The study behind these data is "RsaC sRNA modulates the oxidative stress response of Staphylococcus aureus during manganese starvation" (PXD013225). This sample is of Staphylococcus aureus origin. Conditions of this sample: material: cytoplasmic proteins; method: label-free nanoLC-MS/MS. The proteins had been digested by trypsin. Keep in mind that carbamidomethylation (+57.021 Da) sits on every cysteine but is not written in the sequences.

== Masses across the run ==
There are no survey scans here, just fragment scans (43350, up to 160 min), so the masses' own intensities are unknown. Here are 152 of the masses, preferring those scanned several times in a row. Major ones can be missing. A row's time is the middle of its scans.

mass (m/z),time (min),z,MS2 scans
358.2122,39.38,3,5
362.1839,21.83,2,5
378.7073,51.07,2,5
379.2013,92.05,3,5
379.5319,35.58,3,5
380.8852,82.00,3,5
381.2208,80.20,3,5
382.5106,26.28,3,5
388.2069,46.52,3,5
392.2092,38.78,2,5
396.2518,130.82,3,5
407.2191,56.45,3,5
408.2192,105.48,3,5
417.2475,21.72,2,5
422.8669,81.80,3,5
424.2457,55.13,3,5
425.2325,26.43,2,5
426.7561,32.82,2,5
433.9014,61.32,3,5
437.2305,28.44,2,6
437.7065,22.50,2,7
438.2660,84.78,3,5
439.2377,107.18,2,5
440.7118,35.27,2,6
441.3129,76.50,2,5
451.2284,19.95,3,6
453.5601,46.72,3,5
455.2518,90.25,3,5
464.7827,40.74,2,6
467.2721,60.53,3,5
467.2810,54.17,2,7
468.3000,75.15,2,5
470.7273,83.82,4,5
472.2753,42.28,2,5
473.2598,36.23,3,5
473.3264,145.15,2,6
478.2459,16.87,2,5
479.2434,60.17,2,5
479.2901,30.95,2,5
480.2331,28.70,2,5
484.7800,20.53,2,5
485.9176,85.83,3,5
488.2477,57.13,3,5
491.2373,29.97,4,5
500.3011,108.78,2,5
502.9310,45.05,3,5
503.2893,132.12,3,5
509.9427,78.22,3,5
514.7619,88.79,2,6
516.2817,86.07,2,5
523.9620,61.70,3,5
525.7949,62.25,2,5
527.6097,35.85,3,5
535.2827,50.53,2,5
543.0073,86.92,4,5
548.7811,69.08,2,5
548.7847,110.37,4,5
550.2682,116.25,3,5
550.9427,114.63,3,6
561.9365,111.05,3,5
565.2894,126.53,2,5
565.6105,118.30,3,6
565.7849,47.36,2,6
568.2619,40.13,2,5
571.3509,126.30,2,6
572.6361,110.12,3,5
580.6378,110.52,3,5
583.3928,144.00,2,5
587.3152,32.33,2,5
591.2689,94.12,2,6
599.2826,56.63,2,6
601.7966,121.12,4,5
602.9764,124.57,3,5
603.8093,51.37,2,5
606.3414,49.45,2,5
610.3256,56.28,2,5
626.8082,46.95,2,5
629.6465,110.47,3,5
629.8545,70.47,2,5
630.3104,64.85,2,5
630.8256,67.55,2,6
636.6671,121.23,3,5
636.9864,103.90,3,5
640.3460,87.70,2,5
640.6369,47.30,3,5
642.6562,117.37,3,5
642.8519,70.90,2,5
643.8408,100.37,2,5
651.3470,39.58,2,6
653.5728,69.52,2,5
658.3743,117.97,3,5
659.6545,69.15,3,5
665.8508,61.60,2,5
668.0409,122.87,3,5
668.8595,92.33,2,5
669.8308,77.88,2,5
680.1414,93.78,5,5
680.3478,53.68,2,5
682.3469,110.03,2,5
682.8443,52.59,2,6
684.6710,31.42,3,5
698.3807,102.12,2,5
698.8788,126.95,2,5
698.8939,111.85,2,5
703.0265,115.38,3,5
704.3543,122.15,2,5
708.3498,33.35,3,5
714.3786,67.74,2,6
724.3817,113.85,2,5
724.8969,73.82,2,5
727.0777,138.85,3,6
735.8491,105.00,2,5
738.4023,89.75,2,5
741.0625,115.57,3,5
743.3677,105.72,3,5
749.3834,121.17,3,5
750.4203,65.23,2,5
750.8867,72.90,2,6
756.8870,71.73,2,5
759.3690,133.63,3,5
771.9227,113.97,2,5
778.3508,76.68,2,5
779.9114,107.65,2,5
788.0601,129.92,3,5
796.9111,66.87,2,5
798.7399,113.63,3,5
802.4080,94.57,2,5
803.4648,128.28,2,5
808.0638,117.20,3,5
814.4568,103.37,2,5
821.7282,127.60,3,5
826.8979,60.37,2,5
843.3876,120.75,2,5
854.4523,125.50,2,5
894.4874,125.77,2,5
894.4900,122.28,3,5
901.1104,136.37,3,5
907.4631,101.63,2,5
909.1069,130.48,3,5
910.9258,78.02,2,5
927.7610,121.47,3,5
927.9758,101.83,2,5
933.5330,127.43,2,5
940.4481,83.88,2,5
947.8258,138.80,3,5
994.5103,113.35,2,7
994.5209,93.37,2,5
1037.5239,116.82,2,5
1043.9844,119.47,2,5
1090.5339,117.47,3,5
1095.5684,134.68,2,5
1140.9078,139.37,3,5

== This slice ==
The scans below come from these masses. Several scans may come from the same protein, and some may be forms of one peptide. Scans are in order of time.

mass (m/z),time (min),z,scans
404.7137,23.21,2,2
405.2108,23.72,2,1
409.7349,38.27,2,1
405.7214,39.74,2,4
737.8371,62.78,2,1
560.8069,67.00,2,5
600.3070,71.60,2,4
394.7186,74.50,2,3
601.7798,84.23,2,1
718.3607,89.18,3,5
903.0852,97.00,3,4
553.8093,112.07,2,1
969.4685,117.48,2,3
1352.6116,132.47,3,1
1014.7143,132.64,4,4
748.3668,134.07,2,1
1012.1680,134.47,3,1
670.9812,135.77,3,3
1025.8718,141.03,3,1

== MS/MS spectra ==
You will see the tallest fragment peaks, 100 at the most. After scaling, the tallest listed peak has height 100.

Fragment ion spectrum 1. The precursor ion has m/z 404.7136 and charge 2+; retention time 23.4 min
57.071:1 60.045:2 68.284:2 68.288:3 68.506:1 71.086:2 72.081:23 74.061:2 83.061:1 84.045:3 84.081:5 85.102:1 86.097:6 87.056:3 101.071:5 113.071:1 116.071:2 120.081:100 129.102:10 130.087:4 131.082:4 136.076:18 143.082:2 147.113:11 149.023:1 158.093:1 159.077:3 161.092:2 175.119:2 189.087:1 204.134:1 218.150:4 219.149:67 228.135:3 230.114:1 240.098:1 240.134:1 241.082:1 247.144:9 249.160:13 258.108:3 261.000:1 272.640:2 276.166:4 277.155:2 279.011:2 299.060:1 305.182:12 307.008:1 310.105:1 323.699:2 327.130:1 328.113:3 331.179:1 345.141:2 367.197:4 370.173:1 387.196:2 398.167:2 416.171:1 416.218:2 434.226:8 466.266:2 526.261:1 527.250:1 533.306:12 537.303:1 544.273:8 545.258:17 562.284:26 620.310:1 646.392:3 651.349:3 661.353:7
Ion assignments: 147.113 = y1, 218.150 = y2, 305.182 = y3, 434.226 = y4, 562.284 = y5, 661.353 = y6, 331.179 = y6++, 247.144 = b2, 129.102 = y1-H2O, 130.087 = y1-NH3, 416.218 = y4-H2O, 544.273 = y5-H2O, 545.258 = y5-NH3, 272.640 = y5-H2O++, 219.149 = a2, 228.135 = int VQ, 230.114 = int QE-CO, 240.098 = int QE-H2O, 258.108 = int QE, 327.130 = int QES-H2O, 345.141 = int QES, 60.045 = imm S, 72.081 = imm V, 84.045 = imm E-H2O, 84.081 = imm K-NH3, 101.071 = imm Q, 120.081 = imm F
Proposed peptide: FVQESAK (prob. 99%)
From: Pyruvate carboxylase (pycA, A0A0H3JRU9)
Likely also present: ASNAVGYK, charge 2, m/z 405.21; its peaks: 159.077 = b2, 367.197 = y3, 466.266 = y4, 537.303 = y5, 651.349 = y6

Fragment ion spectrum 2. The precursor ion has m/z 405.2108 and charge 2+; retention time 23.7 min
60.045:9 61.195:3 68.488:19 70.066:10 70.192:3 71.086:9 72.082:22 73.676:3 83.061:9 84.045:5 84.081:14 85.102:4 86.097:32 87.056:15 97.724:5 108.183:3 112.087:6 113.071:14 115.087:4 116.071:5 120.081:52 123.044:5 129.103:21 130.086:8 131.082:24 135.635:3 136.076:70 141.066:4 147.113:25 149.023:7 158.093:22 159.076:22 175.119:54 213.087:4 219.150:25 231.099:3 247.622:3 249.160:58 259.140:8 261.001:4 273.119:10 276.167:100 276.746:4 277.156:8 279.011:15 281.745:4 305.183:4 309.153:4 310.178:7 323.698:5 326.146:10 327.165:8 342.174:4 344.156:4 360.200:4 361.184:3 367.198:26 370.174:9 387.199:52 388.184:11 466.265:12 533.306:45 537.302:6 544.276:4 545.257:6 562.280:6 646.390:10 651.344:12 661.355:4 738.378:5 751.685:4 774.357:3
Ion assignments: 147.113 = y1, 310.178 = y2, 367.198 = y3, 466.265 = y4, 537.302 = y5, 651.344 = y6, 738.378 = y7, 159.076 = b2, 273.119 = b3, 344.156 = b4, 129.103 = y1-H2O, 130.086 = y1-NH3, 141.066 = b2-H2O, 326.146 = b4-H2O, 131.082 = a2, 60.045 = imm S, 72.082 = imm V, 84.081 = imm K-NH3, 87.056 = imm N, 136.076 = imm Y
Proposed peptide: ASNAVGYK (prob. 99%)
From: Pyruvate carboxylase (pycA, A0A0H3JRU9)

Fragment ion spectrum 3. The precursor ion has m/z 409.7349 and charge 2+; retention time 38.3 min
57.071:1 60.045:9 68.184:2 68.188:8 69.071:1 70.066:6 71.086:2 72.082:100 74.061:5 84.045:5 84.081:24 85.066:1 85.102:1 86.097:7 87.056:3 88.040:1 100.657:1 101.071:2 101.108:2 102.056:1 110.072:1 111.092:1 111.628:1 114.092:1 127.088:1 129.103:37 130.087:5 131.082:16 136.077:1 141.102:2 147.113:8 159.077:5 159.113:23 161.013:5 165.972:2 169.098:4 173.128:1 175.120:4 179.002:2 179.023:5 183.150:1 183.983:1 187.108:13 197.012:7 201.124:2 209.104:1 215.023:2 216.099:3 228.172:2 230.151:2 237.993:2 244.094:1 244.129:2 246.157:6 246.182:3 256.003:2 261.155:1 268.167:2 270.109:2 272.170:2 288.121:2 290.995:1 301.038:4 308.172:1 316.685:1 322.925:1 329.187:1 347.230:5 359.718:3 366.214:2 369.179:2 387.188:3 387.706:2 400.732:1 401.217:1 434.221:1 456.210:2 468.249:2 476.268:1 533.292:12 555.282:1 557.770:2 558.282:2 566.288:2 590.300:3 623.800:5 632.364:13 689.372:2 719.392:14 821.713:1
Ion assignments: 147.113 = y1, 246.182 = y2, 347.230 = y3, 476.268 = y4, 533.292 = y5, 632.364 = y6, 316.685 = y6++, 719.392 = y7, 187.108 = b2, 129.103 = y1-H2O, 130.087 = y1-NH3, 228.172 = y2-H2O, 308.172 = y6-NH3++, 169.098 = b2-H2O, 268.167 = b3-H2O, 555.282 = b6-H2O, 159.113 = a2, 400.732 = p-H2O++, 173.128 = int TV-CO, 201.124 = int TV, 244.129 = int SVG, 270.109 = int GET-H2O, 288.121 = int GET, 387.188 = int VGET, 60.045 = imm S, 72.082 = imm V, 74.061 = imm T, 84.045 = imm E-H2O, 84.081 = imm K-NH3, 101.108 = imm K, 102.056 = imm E
Proposed peptide: VSVGETVK (prob. 99%)
From: Pyruvate carboxylase (pycA, A0A0H3JRU9)

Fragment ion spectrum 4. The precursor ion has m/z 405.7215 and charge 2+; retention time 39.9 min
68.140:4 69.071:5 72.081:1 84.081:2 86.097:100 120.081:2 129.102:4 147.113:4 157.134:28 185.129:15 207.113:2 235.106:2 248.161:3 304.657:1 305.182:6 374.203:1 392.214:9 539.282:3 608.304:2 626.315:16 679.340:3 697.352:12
Ion assignments: 147.113 = y1, 248.161 = y2, 305.182 = y3, 392.214 = y4, 539.282 = y5, 626.315 = y6, 697.352 = y7, 185.129 = b2, 129.102 = y1-H2O, 374.203 = y4-H2O, 608.304 = y6-H2O, 304.657 = y6-H2O++, 679.340 = y7-H2O, 157.134 = a2, 207.113 = int SF-CO, 235.106 = int SF, 84.081 = imm K-NH3, 86.097 = imm L/I, 120.081 = imm F
Proposed peptide: IASFSGTK (prob. 99%)
From: Pyruvate carboxylase (pycA, A0A0H3JRU9)

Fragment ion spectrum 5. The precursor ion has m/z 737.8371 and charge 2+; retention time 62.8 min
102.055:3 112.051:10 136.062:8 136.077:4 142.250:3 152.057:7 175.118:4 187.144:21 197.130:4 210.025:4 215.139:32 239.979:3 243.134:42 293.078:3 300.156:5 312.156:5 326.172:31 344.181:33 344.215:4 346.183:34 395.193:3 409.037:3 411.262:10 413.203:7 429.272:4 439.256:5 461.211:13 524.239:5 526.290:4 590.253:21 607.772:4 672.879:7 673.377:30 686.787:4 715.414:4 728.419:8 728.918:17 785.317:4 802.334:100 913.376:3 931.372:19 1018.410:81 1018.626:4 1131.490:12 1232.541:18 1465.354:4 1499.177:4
Ion assignments: 175.118 = y1, 346.183 = y3, 461.211 = y4, 590.253 = y5, 802.334 = y7, 931.372 = y8, 1018.410 = y9, 1131.490 = y10, 1232.541 = y11, 243.134 = b2, 344.181 = b3, 607.772 = y11-H2O++, 326.172 = b3-H2O, 439.256 = b4-H2O, 526.290 = b5-H2O, 215.139 = a2, 102.055 = imm E
Proposed peptide: LETISEPDEN[+0.9840]GNR (prob. 99%)
From: Pyruvate carboxylase (pycA, A0A0H3JRU9)

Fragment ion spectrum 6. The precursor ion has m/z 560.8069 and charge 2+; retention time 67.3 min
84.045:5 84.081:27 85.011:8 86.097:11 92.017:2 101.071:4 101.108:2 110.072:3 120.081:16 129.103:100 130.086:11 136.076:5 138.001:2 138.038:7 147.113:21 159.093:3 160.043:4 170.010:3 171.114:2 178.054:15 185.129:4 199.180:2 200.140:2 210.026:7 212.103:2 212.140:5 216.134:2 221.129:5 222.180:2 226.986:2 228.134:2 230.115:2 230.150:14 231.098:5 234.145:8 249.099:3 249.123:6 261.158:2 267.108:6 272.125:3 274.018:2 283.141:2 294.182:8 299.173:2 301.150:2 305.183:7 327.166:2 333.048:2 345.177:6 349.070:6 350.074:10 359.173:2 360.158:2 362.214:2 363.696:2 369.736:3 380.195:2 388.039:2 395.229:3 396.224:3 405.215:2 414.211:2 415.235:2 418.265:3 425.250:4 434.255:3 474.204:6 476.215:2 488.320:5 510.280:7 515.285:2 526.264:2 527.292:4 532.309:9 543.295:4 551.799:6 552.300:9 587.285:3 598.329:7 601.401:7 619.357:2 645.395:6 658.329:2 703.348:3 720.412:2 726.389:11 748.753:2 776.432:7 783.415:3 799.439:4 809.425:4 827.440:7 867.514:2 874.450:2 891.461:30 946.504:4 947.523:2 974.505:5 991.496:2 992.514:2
Ion assignments: 147.113 = y1, 234.145 = y2, 305.183 = y3, 418.265 = y4, 532.309 = y5, 645.395 = y6, 776.432 = y7, 891.461 = y8, 510.280 = y9++, 230.150 = b2, 345.177 = b3, 476.215 = b4, 703.348 = b6, 974.505 = b9, 129.103 = y1-H2O, 130.086 = y1-NH3, 216.134 = y2-H2O, 515.285 = y5-NH3, 212.140 = b2-H2O, 327.166 = b3-H2O, 946.504 = a9, 551.799 = p-H2O++, 299.173 = int NIA, 359.173 = int MIN, 360.158 = int DMI, 474.204 = int DMIN, 84.081 = imm K-NH3, 86.097 = imm L/I, 101.108 = imm K
Proposed peptide: TKDMINIASK (prob. 99%)
From: Pyruvate carboxylase (pycA, A0A0H3JRU9)

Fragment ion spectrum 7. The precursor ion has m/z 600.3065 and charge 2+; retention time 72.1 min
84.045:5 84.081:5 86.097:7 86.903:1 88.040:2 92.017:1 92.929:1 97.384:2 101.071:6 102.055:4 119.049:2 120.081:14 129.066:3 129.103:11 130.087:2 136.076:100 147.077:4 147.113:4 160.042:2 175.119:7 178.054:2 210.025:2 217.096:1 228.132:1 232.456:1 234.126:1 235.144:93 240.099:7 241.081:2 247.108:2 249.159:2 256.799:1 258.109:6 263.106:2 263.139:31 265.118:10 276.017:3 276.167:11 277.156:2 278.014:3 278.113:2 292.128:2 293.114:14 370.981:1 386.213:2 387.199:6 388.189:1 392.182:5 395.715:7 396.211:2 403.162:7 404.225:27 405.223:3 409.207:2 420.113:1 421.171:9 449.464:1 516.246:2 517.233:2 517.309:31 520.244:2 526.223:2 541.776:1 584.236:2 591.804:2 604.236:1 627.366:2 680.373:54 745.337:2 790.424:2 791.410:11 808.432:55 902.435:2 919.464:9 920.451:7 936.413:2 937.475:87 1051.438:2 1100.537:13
Ion assignments: 175.119 = y1, 276.167 = y2, 404.225 = y3, 517.309 = y4, 680.373 = y5, 808.432 = y6, 937.475 = y7, 1100.537 = y8, 263.139 = b2, 392.182 = b3, 520.244 = b4, 386.213 = y3-H2O, 387.199 = y3-NH3, 790.424 = y6-H2O, 791.410 = y6-NH3, 395.715 = y6-H2O++, 919.464 = y7-H2O, 920.451 = y7-NH3, 235.144 = a2, 240.099 = int EQ-H2O, 249.159 = int YI-CO, 258.109 = int EQ, 265.118 = int YE-CO, 277.156 = int YI, 292.128 = int QY, 293.114 = int YE, 403.162 = int YEQ-H2O, 421.171 = int YEQ, 584.236 = int YEQY, 84.045 = imm E-H2O, 86.097 = imm L/I, 101.071 = imm Q, 102.055 = imm E, 136.076 = imm Y
Proposed peptide: VYEQYIQTR (prob. 99%)
From: Pyruvate carboxylase (pycA, A0A0H3JRU9)

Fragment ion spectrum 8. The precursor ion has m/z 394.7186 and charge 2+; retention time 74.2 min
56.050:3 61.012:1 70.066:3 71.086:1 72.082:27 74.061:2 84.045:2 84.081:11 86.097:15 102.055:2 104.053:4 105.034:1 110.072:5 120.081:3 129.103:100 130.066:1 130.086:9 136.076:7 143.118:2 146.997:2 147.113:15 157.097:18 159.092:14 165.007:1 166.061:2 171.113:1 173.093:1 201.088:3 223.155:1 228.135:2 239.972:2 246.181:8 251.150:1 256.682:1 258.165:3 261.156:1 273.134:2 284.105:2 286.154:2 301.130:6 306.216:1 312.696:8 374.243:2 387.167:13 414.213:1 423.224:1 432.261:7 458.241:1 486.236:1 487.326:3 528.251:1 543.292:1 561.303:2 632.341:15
Ion assignments: 147.113 = y1, 246.181 = y2, 432.261 = y3, 561.303 = y4, 632.341 = y5, 157.097 = b2, 228.135 = b3, 130.086 = y1-NH3, 543.292 = y4-H2O, 129.103 = a2, 143.118 = int VA-CO, 171.113 = int VA, 173.093 = int AE-CO, 201.088 = int AE, 286.154 = int WV, 387.167 = int AEW, 486.236 = int VAEW, 72.082 = imm V, 84.045 = imm E-H2O, 84.081 = imm K-NH3, 102.055 = imm E, 159.092 = imm W
Proposed peptide: GVAEWVK (prob. 99%)
From: Pyruvate carboxylase (pycA, A0A0H3JRU9)

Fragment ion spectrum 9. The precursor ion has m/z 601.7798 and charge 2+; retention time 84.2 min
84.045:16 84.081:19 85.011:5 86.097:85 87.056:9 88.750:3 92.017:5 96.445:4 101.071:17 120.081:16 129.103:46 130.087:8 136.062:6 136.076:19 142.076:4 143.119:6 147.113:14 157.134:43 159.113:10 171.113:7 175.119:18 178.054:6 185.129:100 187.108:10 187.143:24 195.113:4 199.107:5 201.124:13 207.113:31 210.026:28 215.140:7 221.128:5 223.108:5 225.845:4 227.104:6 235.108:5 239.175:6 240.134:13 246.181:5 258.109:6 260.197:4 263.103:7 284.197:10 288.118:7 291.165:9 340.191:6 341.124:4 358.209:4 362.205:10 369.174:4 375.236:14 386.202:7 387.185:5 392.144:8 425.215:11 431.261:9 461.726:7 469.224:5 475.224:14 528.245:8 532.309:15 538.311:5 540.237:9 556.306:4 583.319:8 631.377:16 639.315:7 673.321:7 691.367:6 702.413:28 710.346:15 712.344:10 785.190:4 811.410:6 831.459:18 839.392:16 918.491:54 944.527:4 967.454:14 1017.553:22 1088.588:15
Ion assignments: 175.119 = y1, 469.224 = y3, 712.344 = y5, 811.410 = y6, 528.245 = y8++, 263.103 = b2, 392.144 = b3, 461.726 = y7-H2O++, 235.108 = a2, 84.045 = imm E-H2O, 84.081 = imm K-NH3, 120.081 = imm F, 136.076 = imm Y
Proposed peptide: FDEVKDMYR (prob. 90%)
From: Pyruvate carboxylase (pycA, A0A0H3JRU9)
Likely also present: IAVSEAVTNAVK, charge 2, m/z 601.34; its peaks: 147.113 = y1, 185.129 = b2, 246.181 = y2, 284.197 = b3, 431.261 = y4, 532.309 = y5, 631.377 = y6, 702.413 = y7, 831.459 = y8, 918.491 = y9, 1017.553 = y10, 1088.588 = y11

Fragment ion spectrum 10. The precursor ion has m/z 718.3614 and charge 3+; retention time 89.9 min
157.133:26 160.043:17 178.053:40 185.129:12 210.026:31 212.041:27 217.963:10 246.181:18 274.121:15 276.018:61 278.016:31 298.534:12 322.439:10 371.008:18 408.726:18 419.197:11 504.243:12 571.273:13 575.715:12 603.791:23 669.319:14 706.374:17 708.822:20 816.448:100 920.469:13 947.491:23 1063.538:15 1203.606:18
Ion assignments: 246.181 = y2, 816.448 = y8, 408.726 = y8++, 947.491 = y9, 1203.606 = y12, 419.197 = b8++, 504.243 = b10++, 603.791 = b12++, 669.319 = b13++, 571.273 = int PGSVTE
Proposed peptide: ADKSNPSHIGAQMPGSVTEVK (prob. 90%)
From: Pyruvate carboxylase (pycA, A0A0H3JRU9)

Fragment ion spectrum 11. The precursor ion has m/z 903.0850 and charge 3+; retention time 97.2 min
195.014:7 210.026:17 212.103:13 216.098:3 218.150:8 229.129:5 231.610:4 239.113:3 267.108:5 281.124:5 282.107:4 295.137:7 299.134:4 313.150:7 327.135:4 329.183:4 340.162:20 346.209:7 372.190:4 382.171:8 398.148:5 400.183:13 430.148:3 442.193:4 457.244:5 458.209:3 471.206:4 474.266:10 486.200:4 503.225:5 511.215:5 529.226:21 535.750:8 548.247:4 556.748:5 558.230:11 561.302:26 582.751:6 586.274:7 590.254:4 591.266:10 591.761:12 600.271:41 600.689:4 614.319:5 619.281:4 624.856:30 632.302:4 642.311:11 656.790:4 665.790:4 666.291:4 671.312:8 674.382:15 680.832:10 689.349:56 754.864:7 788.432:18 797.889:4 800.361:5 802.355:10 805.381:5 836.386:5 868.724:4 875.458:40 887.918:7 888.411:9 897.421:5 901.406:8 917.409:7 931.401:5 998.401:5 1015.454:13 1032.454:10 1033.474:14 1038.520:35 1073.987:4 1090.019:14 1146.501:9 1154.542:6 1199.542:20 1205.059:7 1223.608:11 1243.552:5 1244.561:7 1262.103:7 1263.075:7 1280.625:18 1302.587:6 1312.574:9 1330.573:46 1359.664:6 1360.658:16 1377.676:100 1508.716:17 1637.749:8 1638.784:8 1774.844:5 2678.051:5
Ion assignments: 218.150 = y2, 346.209 = y3, 474.266 = y4, 561.302 = y5, 674.382 = y6, 788.432 = y7, 875.458 = y8, 1038.520 = y9, 1223.608 = y11, 1280.625 = y12, 1377.676 = y13, 689.349 = y13++, 1508.716 = y14, 754.864 = y14++, 1637.749 = y15, 1774.844 = y16, 887.918 = y16++, 1033.474 = y18++, 1090.019 = y19++, 1154.542 = y20++, 1205.059 = y21++, 1262.103 = y22++, 299.134 = b3, 400.183 = b4, 529.226 = b5, 642.311 = b6, 805.381 = b7, 535.750 = b9++, 1199.542 = b10, 600.271 = b10++, 1330.573 = b11, 665.790 = b11++, 1073.987 = b19++, 329.183 = y3-NH3, 457.244 = y4-NH3, 632.302 = y12-NH3++, 1359.664 = y13-H2O, 1360.658 = y13-NH3, 680.832 = y13-NH3++, 281.124 = b3-H2O, 282.107 = b3-NH3, 382.171 = b4-H2O, 511.215 = b5-H2O, 591.266 = b10-H2O++, 591.761 = b10-NH3++, 1312.574 = b11-H2O, 656.790 = b11-H2O++, 372.190 = a4, 614.319 = a6, 1302.587 = a11, 897.421 = p-NH3+++, 212.103 = int PN, 216.098 = int NT, 239.113 = int HE-CO, 267.108 = int HE, 313.150 = int PNT, 340.162 = int PGGQ, 398.148 = int HEM, 442.193 = int PNTE, 503.225 = int PGGQY, 558.230 = int YQHE, 590.254 = int PGGQYS, 666.291 = b11++ M+1, 888.411 = y16++ M+1
Proposed peptide: SPNTEIYQHEMPGGQYSNLSQQAK (prob. 99%)
From: Pyruvate carboxylase (pycA, A0A0H3JRU9)

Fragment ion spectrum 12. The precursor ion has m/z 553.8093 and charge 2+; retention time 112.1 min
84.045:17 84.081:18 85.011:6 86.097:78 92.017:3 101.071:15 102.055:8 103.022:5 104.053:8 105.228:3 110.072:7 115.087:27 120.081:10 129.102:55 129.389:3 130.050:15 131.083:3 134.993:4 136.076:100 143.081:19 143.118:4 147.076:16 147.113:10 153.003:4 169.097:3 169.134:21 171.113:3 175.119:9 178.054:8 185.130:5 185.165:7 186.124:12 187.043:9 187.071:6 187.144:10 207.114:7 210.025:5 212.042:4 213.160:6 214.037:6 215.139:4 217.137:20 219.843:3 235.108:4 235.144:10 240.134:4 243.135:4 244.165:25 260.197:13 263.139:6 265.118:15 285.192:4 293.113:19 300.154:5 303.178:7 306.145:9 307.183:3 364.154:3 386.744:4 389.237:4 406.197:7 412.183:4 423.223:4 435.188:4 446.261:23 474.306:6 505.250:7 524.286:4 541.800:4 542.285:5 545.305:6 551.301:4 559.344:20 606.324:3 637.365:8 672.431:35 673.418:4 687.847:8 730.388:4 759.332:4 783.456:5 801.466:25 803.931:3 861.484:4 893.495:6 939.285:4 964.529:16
Ion assignments: 147.113 = y1, 260.197 = y2, 389.237 = y3, 446.261 = y4, 559.344 = y5, 672.431 = y6, 801.466 = y7, 964.529 = y8, 143.081 = b2, 306.145 = b3, 435.188 = b4, 129.102 = y1-H2O, 783.456 = y7-H2O, 115.087 = a2, 143.118 = int IG-CO, 171.113 = int IG, 187.071 = int GE, 207.114 = int AY-CO, 215.139 = int EL-CO, 235.108 = int AY, 243.135 = int EL, 265.118 = int YE-CO, 293.113 = int YE, 300.154 = int IGE, 406.197 = int YEL, 84.045 = imm E-H2O, 84.081 = imm K-NH3, 86.097 = imm L/I, 102.055 = imm E, 136.076 = imm Y
Proposed peptide: AAYELIGELK (prob. 99%)
From: Pyruvate carboxylase (pycA, A0A0H3JRU9)

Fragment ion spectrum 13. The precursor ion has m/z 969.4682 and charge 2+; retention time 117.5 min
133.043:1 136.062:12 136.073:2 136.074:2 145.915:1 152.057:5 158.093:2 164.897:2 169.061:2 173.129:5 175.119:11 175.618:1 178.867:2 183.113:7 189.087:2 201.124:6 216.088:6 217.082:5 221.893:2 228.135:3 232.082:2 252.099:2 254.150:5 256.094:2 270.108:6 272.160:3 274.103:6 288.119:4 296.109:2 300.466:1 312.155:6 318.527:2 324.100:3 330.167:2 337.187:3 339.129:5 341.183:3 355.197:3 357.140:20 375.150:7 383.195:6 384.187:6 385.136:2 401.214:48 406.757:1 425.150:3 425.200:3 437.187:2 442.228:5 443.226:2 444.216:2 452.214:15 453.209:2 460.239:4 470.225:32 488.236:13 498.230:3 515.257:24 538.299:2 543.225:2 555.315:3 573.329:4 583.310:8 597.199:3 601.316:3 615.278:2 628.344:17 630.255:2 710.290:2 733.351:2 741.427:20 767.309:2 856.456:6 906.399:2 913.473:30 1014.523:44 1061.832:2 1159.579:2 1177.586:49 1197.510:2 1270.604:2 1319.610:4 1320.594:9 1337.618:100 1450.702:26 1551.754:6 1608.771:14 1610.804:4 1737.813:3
Ion assignments: 175.119 = y1, 401.214 = y3, 515.257 = y4, 628.344 = y5, 741.427 = y6, 856.456 = y7, 913.473 = y8, 1014.523 = y9, 1177.586 = y10, 1337.618 = y11, 1450.702 = y12, 1551.754 = y13, 1608.771 = y14, 1737.813 = y15, 201.124 = b2, 330.167 = b3, 488.236 = b5, 601.316 = b6, 1197.510 = b11, 158.093 = y1-NH3, 384.187 = y3-NH3, 498.230 = y4-NH3, 1159.579 = y10-H2O, 1319.610 = y11-H2O, 1320.594 = y11-NH3, 183.113 = b2-H2O, 312.155 = b3-H2O, 470.225 = b5-H2O, 583.310 = b6-H2O, 906.399 = b8-H2O, 173.129 = a2, 460.239 = a5, 573.329 = a6, 189.087 = int SE-CO, 217.082 = int SE, 228.135 = int LN, 254.150 = int GTI-H2O, 256.094 = int SEG-H2O, 270.108 = int EGT-H2O, 272.160 = int GTI, 274.103 = int SEG, 288.119 = int EGT, 296.109 = int CY-CO, 324.100 = int CY, 375.150 = int SEGT, 425.150 = int CYT, 437.187 = int ICY, 133.043 = imm C(cam), 136.074 = imm Y
Proposed peptide: ISEGTICYTGDILNPER (prob. 99%)
From: Pyruvate carboxylase (pycA, A0A0H3JRU9)

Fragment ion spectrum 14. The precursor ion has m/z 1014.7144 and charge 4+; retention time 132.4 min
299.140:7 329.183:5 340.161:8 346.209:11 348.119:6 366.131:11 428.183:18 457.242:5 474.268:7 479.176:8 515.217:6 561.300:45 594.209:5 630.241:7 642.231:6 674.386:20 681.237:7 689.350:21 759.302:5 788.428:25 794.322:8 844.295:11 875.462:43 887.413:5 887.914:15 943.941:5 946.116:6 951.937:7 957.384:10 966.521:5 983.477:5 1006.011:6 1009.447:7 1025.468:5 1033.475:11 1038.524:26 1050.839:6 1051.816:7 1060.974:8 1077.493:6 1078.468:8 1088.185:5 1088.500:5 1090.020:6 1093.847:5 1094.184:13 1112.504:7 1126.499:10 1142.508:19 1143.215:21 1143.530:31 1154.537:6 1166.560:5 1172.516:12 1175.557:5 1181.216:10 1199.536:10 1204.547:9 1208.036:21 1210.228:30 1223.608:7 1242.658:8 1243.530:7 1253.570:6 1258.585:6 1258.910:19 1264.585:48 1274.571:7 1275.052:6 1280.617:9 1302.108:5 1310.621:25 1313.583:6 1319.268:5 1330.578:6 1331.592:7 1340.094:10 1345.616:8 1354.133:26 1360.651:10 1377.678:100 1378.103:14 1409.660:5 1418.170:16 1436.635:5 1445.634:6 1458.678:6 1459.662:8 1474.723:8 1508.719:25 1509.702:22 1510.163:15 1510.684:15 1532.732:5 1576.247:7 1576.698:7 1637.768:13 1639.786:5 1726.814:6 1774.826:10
Compared with scan 11, this peptide measures about 1348.60 Da heavier. The peaks in common include that scan's y13++, y14, y15, y16, y16++, y18++, y19++ and y20++. Shifted by that mass, divided by the ion's charge: that scan's b10++ to 1274.571 (b21++ here), b11++ to 1340.094 (b22++ here).
Ion assignments: 346.209 = y3, 474.268 = y4, 561.300 = y5, 674.386 = y6, 788.428 = y7, 875.462 = y8, 1038.524 = y9, 1223.608 = y11, 1280.617 = y12, 1377.678 = y13, 689.350 = y13++, 1508.719 = y14, 1637.768 = y15, 1774.826 = y16, 887.914 = y16++, 951.937 = y17++, 1033.475 = y18++, 1090.020 = y19++, 1154.537 = y20++, 1310.621 = y23++, 1354.133 = y24++, 1418.170 = y25++, 1474.723 = y26++, 983.477 = y26+++, 1050.839 = y28+++, 1093.847 = y29+++, 1181.216 = y31+++, 1210.228 = y32+++, 1264.585 = y33+++, 428.183 = b3, 515.217 = b4, 630.241 = b5, 1436.635 = b12, 1077.493 = b18++, 1274.571 = b21++, 1340.094 = b22++, 1445.634 = b25++, 329.183 = y3-NH3, 457.242 = y4-NH3, 1360.651 = y13-NH3, 1253.570 = y22-NH3++, 1302.108 = y23-NH3++, 1345.616 = y24-NH3++, 1409.660 = y25-NH3++, 759.302 = b6-H2O, 1331.592 = b11-H2O, 340.161 = int PGGQ, 348.119 = int YSD-H2O, 366.131 = int YSD, 479.176 = int SDFE, 1094.184 = y29+++ M+1
Proposed peptide: TYYSDFESDIKSPNTEIYQHEMPGGQYSNLSQQAK (prob. 99%)
From: Pyruvate carboxylase (pycA, A0A0H3JRU9)

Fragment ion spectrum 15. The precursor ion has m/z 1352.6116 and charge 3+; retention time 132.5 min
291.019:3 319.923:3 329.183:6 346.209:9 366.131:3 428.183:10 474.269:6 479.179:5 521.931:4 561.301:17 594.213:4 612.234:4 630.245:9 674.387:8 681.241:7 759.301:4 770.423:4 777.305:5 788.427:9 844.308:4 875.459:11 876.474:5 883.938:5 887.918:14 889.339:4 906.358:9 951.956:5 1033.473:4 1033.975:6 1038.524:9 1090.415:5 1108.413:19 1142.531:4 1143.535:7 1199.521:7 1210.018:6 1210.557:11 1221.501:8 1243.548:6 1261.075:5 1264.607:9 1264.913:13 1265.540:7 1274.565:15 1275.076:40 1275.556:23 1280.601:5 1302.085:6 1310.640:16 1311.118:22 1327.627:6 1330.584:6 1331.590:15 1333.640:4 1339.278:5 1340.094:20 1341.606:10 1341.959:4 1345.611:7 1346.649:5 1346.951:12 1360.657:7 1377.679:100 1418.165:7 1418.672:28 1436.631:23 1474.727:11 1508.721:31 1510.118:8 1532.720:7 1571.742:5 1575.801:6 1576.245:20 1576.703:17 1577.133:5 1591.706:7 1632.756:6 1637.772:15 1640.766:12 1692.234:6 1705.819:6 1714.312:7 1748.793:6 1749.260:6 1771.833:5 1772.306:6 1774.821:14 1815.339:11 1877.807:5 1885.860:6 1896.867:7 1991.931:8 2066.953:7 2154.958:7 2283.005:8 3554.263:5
Same neutral mass as scan 14, at another charge and at about the same time. Shared peaks include scan 14's y14, y15, y16, y16++, y17++, y18++, y25++ and y26++.
Ion assignments: 346.209 = y3, 474.269 = y4, 561.301 = y5, 674.387 = y6, 788.427 = y7, 875.459 = y8, 1038.524 = y9, 1280.601 = y12, 1377.679 = y13, 1508.721 = y14, 1637.772 = y15, 1774.821 = y16, 887.918 = y16++, 951.956 = y17++, 1033.473 = y18++, 1418.165 = y25++, 1474.727 = y26++, 428.183 = b3, 630.245 = b5, 777.305 = b6, 906.358 = b7, 1108.413 = b9, 1221.501 = b10, 1436.631 = b12, 1748.793 = b15, 1877.807 = b16, 1274.565 = b21++, 1340.094 = b22++, 329.183 = y3-NH3, 770.423 = y7-H2O, 1360.657 = y13-NH3, 1885.860 = y17-NH3, 1302.085 = y23-NH3++, 1345.611 = y24-NH3++, 612.234 = b5-H2O, 759.301 = b6-H2O, 1090.415 = b9-H2O, 1331.590 = b11-H2O, 1265.540 = b21-H2O++, 1346.951 = p-NH3+++, 366.131 = int YSD, 479.179 = int SDFE, 1033.975 = y18++ M+1, 1275.076 = b21++ M+1
Proposed peptide: TYYSDFESDIKSPNTEIYQHEMPGGQYSNLSQQAK (prob. 99%)
From: Pyruvate carboxylase (pycA, A0A0H3JRU9)

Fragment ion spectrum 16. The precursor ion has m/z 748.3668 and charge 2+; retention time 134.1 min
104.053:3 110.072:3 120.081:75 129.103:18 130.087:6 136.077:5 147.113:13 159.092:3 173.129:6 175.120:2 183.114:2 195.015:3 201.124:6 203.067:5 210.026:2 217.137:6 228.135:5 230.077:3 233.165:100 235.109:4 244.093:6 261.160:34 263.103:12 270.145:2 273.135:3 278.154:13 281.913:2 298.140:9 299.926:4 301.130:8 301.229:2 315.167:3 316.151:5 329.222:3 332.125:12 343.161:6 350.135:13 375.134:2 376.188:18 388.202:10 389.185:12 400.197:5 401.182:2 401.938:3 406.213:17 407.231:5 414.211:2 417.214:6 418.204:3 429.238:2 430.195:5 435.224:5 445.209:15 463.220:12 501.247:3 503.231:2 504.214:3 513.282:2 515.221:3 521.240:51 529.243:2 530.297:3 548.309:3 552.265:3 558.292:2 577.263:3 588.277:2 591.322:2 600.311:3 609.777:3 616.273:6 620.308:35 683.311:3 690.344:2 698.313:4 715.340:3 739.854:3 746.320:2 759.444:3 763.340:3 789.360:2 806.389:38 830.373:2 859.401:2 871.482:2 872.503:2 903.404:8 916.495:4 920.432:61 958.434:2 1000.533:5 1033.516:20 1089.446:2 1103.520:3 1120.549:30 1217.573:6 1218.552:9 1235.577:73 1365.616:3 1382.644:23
Ion assignments: 147.113 = y1, 278.154 = y2, 406.213 = y3, 521.240 = y4, 620.308 = y5, 806.389 = y6, 920.432 = y7, 1033.516 = y8, 1120.549 = y9, 1235.577 = y10, 1382.644 = y11, 261.160 = b2, 376.188 = b3, 463.220 = b4, 690.344 = b6, 129.103 = y1-H2O, 130.087 = y1-NH3, 388.202 = y3-H2O, 389.185 = y3-NH3, 503.231 = y4-H2O, 504.214 = y4-NH3, 789.360 = y6-NH3, 903.404 = y7-NH3, 1103.520 = y9-NH3, 552.265 = y9-NH3++, 1217.573 = y10-H2O, 1218.552 = y10-NH3, 609.777 = y10-NH3++, 1365.616 = y11-NH3, 683.311 = y11-NH3++, 445.209 = b4-H2O, 558.292 = b5-H2O, 859.401 = b7-NH3, 233.165 = a2, 435.224 = a4, 739.854 = p-NH3++, 173.129 = int SL-CO, 183.114 = int SL-H2O, 201.124 = int SL, 203.067 = int DS, 228.135 = int LN, 235.109 = int FD-CO, 244.093 = int DQ, 263.103 = int FD, 273.135 = int NW-CO, 298.140 = int DSL-H2O, 301.130 = int NW, 315.167 = int SLN, 316.151 = int DSL, 332.125 = int FDS-H2O, 343.161 = int VDQ, 350.135 = int FDS, 375.134 = int DQM, 400.197 = int NWV, 401.182 = int WVD, 430.195 = int DSLN, 501.247 = int SLNW, 513.282 = int LNWV, 529.243 = int WVDQ, 104.053 = imm M, 120.081 = imm F, 159.092 = imm W
Proposed peptide: IFDSLNWVDQMK (prob. 99%)
From: Pyruvate carboxylase (pycA, A0A0H3JRU9)

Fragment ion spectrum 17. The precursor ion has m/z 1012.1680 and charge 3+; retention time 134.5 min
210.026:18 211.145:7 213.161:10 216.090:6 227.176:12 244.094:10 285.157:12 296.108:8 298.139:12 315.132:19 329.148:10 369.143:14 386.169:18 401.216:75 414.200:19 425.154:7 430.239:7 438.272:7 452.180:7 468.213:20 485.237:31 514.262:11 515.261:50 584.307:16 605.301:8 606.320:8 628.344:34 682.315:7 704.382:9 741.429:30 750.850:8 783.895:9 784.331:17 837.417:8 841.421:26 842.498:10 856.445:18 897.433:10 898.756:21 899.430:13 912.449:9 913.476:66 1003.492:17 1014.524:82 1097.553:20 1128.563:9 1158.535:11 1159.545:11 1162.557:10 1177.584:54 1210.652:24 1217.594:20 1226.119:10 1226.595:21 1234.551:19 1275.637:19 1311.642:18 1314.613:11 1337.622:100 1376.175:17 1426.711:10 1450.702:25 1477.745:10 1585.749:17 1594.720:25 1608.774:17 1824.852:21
Against scan 13, the neutral mass is about 1096.56 Da heavier. The peaks in common include that scan's y6, y7, y8, y9, y10, y11, y12 and y14. Moved by the same mass: that scan's b3 to 1426.711 (b14 here).
Ion assignments: 401.216 = y3, 515.261 = y4, 628.344 = y5, 741.429 = y6, 856.445 = y7, 913.476 = y8, 1014.524 = y9, 1177.584 = y10, 1337.622 = y11, 1450.702 = y12, 1608.774 = y14, 1824.852 = y16, 1275.637 = y23++, 285.157 = b3, 414.200 = b4, 485.237 = b5, 584.307 = b6, 912.449 = b9, 1097.553 = b11, 1210.652 = b12, 1426.711 = b14, 1217.594 = y22-NH3++, 468.213 = b5-NH3, 783.895 = b16-H2O++, 227.176 = int IL, 244.094 = int NE, 315.132 = int ANE, 329.148 = int QEA, 386.169 = int ANEA, 425.154 = int CYT, 438.272 = int ILNP
Proposed peptide: VANEAVQEAGKISEGTICYTGDILNPER (prob. 99%)
From: Pyruvate carboxylase (pycA, A0A0H3JRU9)

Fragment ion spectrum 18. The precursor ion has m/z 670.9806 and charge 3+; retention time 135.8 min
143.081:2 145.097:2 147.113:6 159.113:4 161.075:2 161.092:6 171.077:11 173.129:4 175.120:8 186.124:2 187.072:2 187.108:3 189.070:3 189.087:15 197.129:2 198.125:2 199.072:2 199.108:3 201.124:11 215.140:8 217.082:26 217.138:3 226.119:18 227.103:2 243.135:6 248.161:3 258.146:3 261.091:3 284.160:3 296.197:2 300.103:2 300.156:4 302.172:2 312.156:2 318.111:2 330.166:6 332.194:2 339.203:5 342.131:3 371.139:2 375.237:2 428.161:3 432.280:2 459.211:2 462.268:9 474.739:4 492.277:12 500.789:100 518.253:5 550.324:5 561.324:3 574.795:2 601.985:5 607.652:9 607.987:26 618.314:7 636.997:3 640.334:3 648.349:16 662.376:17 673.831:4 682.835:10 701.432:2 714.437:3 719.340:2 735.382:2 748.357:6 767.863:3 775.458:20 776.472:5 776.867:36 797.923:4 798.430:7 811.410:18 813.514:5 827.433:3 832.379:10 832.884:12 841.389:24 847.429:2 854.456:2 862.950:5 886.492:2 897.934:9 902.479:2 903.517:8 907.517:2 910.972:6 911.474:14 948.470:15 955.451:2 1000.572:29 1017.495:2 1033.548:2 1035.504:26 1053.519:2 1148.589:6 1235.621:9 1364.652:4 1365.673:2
Ion assignments: 175.120 = y1, 375.237 = y3, 462.268 = y4, 648.349 = y5, 811.410 = y6, 948.470 = y7, 474.739 = y7++, 1035.504 = y8, 518.253 = y8++, 1148.589 = y9, 574.795 = y9++, 1235.621 = y10, 618.314 = y10++, 1364.652 = y11, 682.835 = y11++, 748.357 = y12++, 776.867 = y13++, 841.389 = y14++, 897.934 = y15++, 955.451 = y16++, 217.082 = b2, 330.166 = b3, 459.211 = b4, 1017.495 = y8-H2O, 673.831 = y11-H2O++, 767.863 = y13-H2O++, 832.379 = y14-H2O++, 199.072 = b2-H2O, 312.156 = b3-H2O, 189.087 = a2, 302.172 = a3, 161.075 = int GM-CO, 173.129 = int SL-CO, 187.072 = int EG, 189.070 = int GM, 201.124 = int SL, 215.140 = int IE-CO, 243.135 = int IE, 261.091 = int ME, 300.103 = int EGM-H2O, 300.156 = int IEG, 318.111 = int EGM, 832.884 = y14-H2O++ M+1
Proposed peptide: TDIEGMESLSHYWSTVR (prob. 99%)
From: Pyruvate carboxylase (pycA, A0A0H3JRU9)

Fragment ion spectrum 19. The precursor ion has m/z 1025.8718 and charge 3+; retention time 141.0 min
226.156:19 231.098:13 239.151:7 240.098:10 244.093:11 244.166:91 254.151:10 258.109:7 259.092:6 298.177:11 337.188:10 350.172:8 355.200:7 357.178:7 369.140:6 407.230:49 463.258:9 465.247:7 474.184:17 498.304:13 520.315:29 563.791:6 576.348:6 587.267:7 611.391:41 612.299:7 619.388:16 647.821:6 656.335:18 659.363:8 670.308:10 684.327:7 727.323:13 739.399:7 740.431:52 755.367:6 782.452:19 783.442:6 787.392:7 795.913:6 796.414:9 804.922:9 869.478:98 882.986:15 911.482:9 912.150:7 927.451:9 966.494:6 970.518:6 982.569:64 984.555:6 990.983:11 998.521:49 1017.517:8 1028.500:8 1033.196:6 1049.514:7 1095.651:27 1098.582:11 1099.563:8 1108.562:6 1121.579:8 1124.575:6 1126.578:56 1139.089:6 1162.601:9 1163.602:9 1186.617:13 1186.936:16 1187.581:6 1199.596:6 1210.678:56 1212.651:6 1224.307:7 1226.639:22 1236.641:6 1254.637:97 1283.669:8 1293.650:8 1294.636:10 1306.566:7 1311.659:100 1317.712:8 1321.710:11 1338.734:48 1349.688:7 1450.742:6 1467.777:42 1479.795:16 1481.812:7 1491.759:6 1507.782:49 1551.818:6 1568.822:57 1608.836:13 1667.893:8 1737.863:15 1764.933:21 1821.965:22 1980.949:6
Ion assignments: 244.166 = y2, 407.230 = y3, 520.315 = y4, 619.388 = y5, 782.452 = y6, 982.569 = y8, 1095.651 = y9, 1210.678 = y10, 1338.734 = y11, 1467.777 = y12, 1568.822 = y13, 1667.893 = y14, 1764.933 = y15, 882.986 = y15++, 1821.965 = y16, 911.482 = y16++, 498.304 = b4, 611.391 = b5, 740.431 = b6, 869.478 = b7, 998.521 = b8, 1126.578 = b9, 563.791 = b9++, 1254.637 = b10, 1311.659 = b11, 656.335 = b11++, 1507.782 = b13, 1608.836 = b14, 804.922 = b14++, 1737.863 = b15, 1980.949 = b17, 990.983 = b17++, 226.156 = y2-H2O, 1321.710 = y11-NH3, 1450.742 = y12-NH3, 1551.818 = y13-NH3, 239.151 = b2-NH3, 1108.562 = b9-H2O, 1236.641 = b10-H2O, 1293.650 = b11-H2O, 1294.636 = b11-NH3, 647.821 = b11-NH3++, 795.913 = b14-H2O++, 796.414 = b14-NH3++, 970.518 = a8, 1098.582 = a9, 1226.639 = a10, 1283.669 = a11, 1479.795 = a13, 231.098 = int TE, 240.098 = int EQ-H2O, 244.093 = int QD, 254.151 = int GPV, 258.109 = int EQ, 259.092 = int EE, 298.177 = int PVT, 350.172 = int SYV, 355.200 = int GPVT, 357.178 = int QDI, 463.258 = int ISYV, 474.184 = int TEQD, 670.308 = int PVTEQD
Proposed peptide: VRELLEEEQQGPVTEQDIISYVLYPK (prob. 99%)
From: Pyruvate carboxylase (pycA, A0A0H3JRU9)

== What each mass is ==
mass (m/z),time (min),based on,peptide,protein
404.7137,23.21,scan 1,FVQESAK,pycA
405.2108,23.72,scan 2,ASNAVGYK,pycA
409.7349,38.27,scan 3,VSVGETVK,pycA
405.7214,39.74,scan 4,IASFSGTK,pycA
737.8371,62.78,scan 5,LETISEPDEN[+0.9840]GNR,pycA
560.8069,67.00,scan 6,TKDMINIASK,pycA
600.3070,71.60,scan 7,VYEQYIQTR,pycA
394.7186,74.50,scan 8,GVAEWVK,pycA
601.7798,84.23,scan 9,FDEVKDMYR,pycA
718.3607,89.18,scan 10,ADKSNPSHIGAQMPGSVTEVK,pycA
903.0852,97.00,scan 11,SPNTEIYQHEMPGGQYSNLSQQAK,pycA
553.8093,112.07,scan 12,AAYELIGELK,pycA
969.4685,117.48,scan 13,ISEGTICYTGDILNPER,pycA
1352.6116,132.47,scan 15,TYYSDFESDIKSPNTEIYQHEMPGGQYSNLSQQAK,pycA
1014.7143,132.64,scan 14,TYYSDFESDIKSPNTEIYQHEMPGGQYSNLSQQAK,pycA
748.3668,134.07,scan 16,IFDSLNWVDQMK,pycA
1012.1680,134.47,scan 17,VANEAVQEAGKISEGTICYTGDILNPER,pycA
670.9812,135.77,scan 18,TDIEGMESLSHYWSTVR,pycA
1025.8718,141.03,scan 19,VRELLEEEQQGPVTEQDIISYVLYPK,pycA

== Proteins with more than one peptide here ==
- Scans 1, 2, 3, 4, 5, 6, 7, 8, 9, 10, 11, 12, 13, 14, 15, 16, 17, 18 and 19: 18 peptides of Pyruvate carboxylase (pycA, A0A0H3JRU9). These scans cover residues 505-512, 522-528, 554-563, 615-622, 632-638, 646-685, 722-731, 796-847, 855-863, 958-992, 1030-1042 and 1072-1100 of its 1150 residues.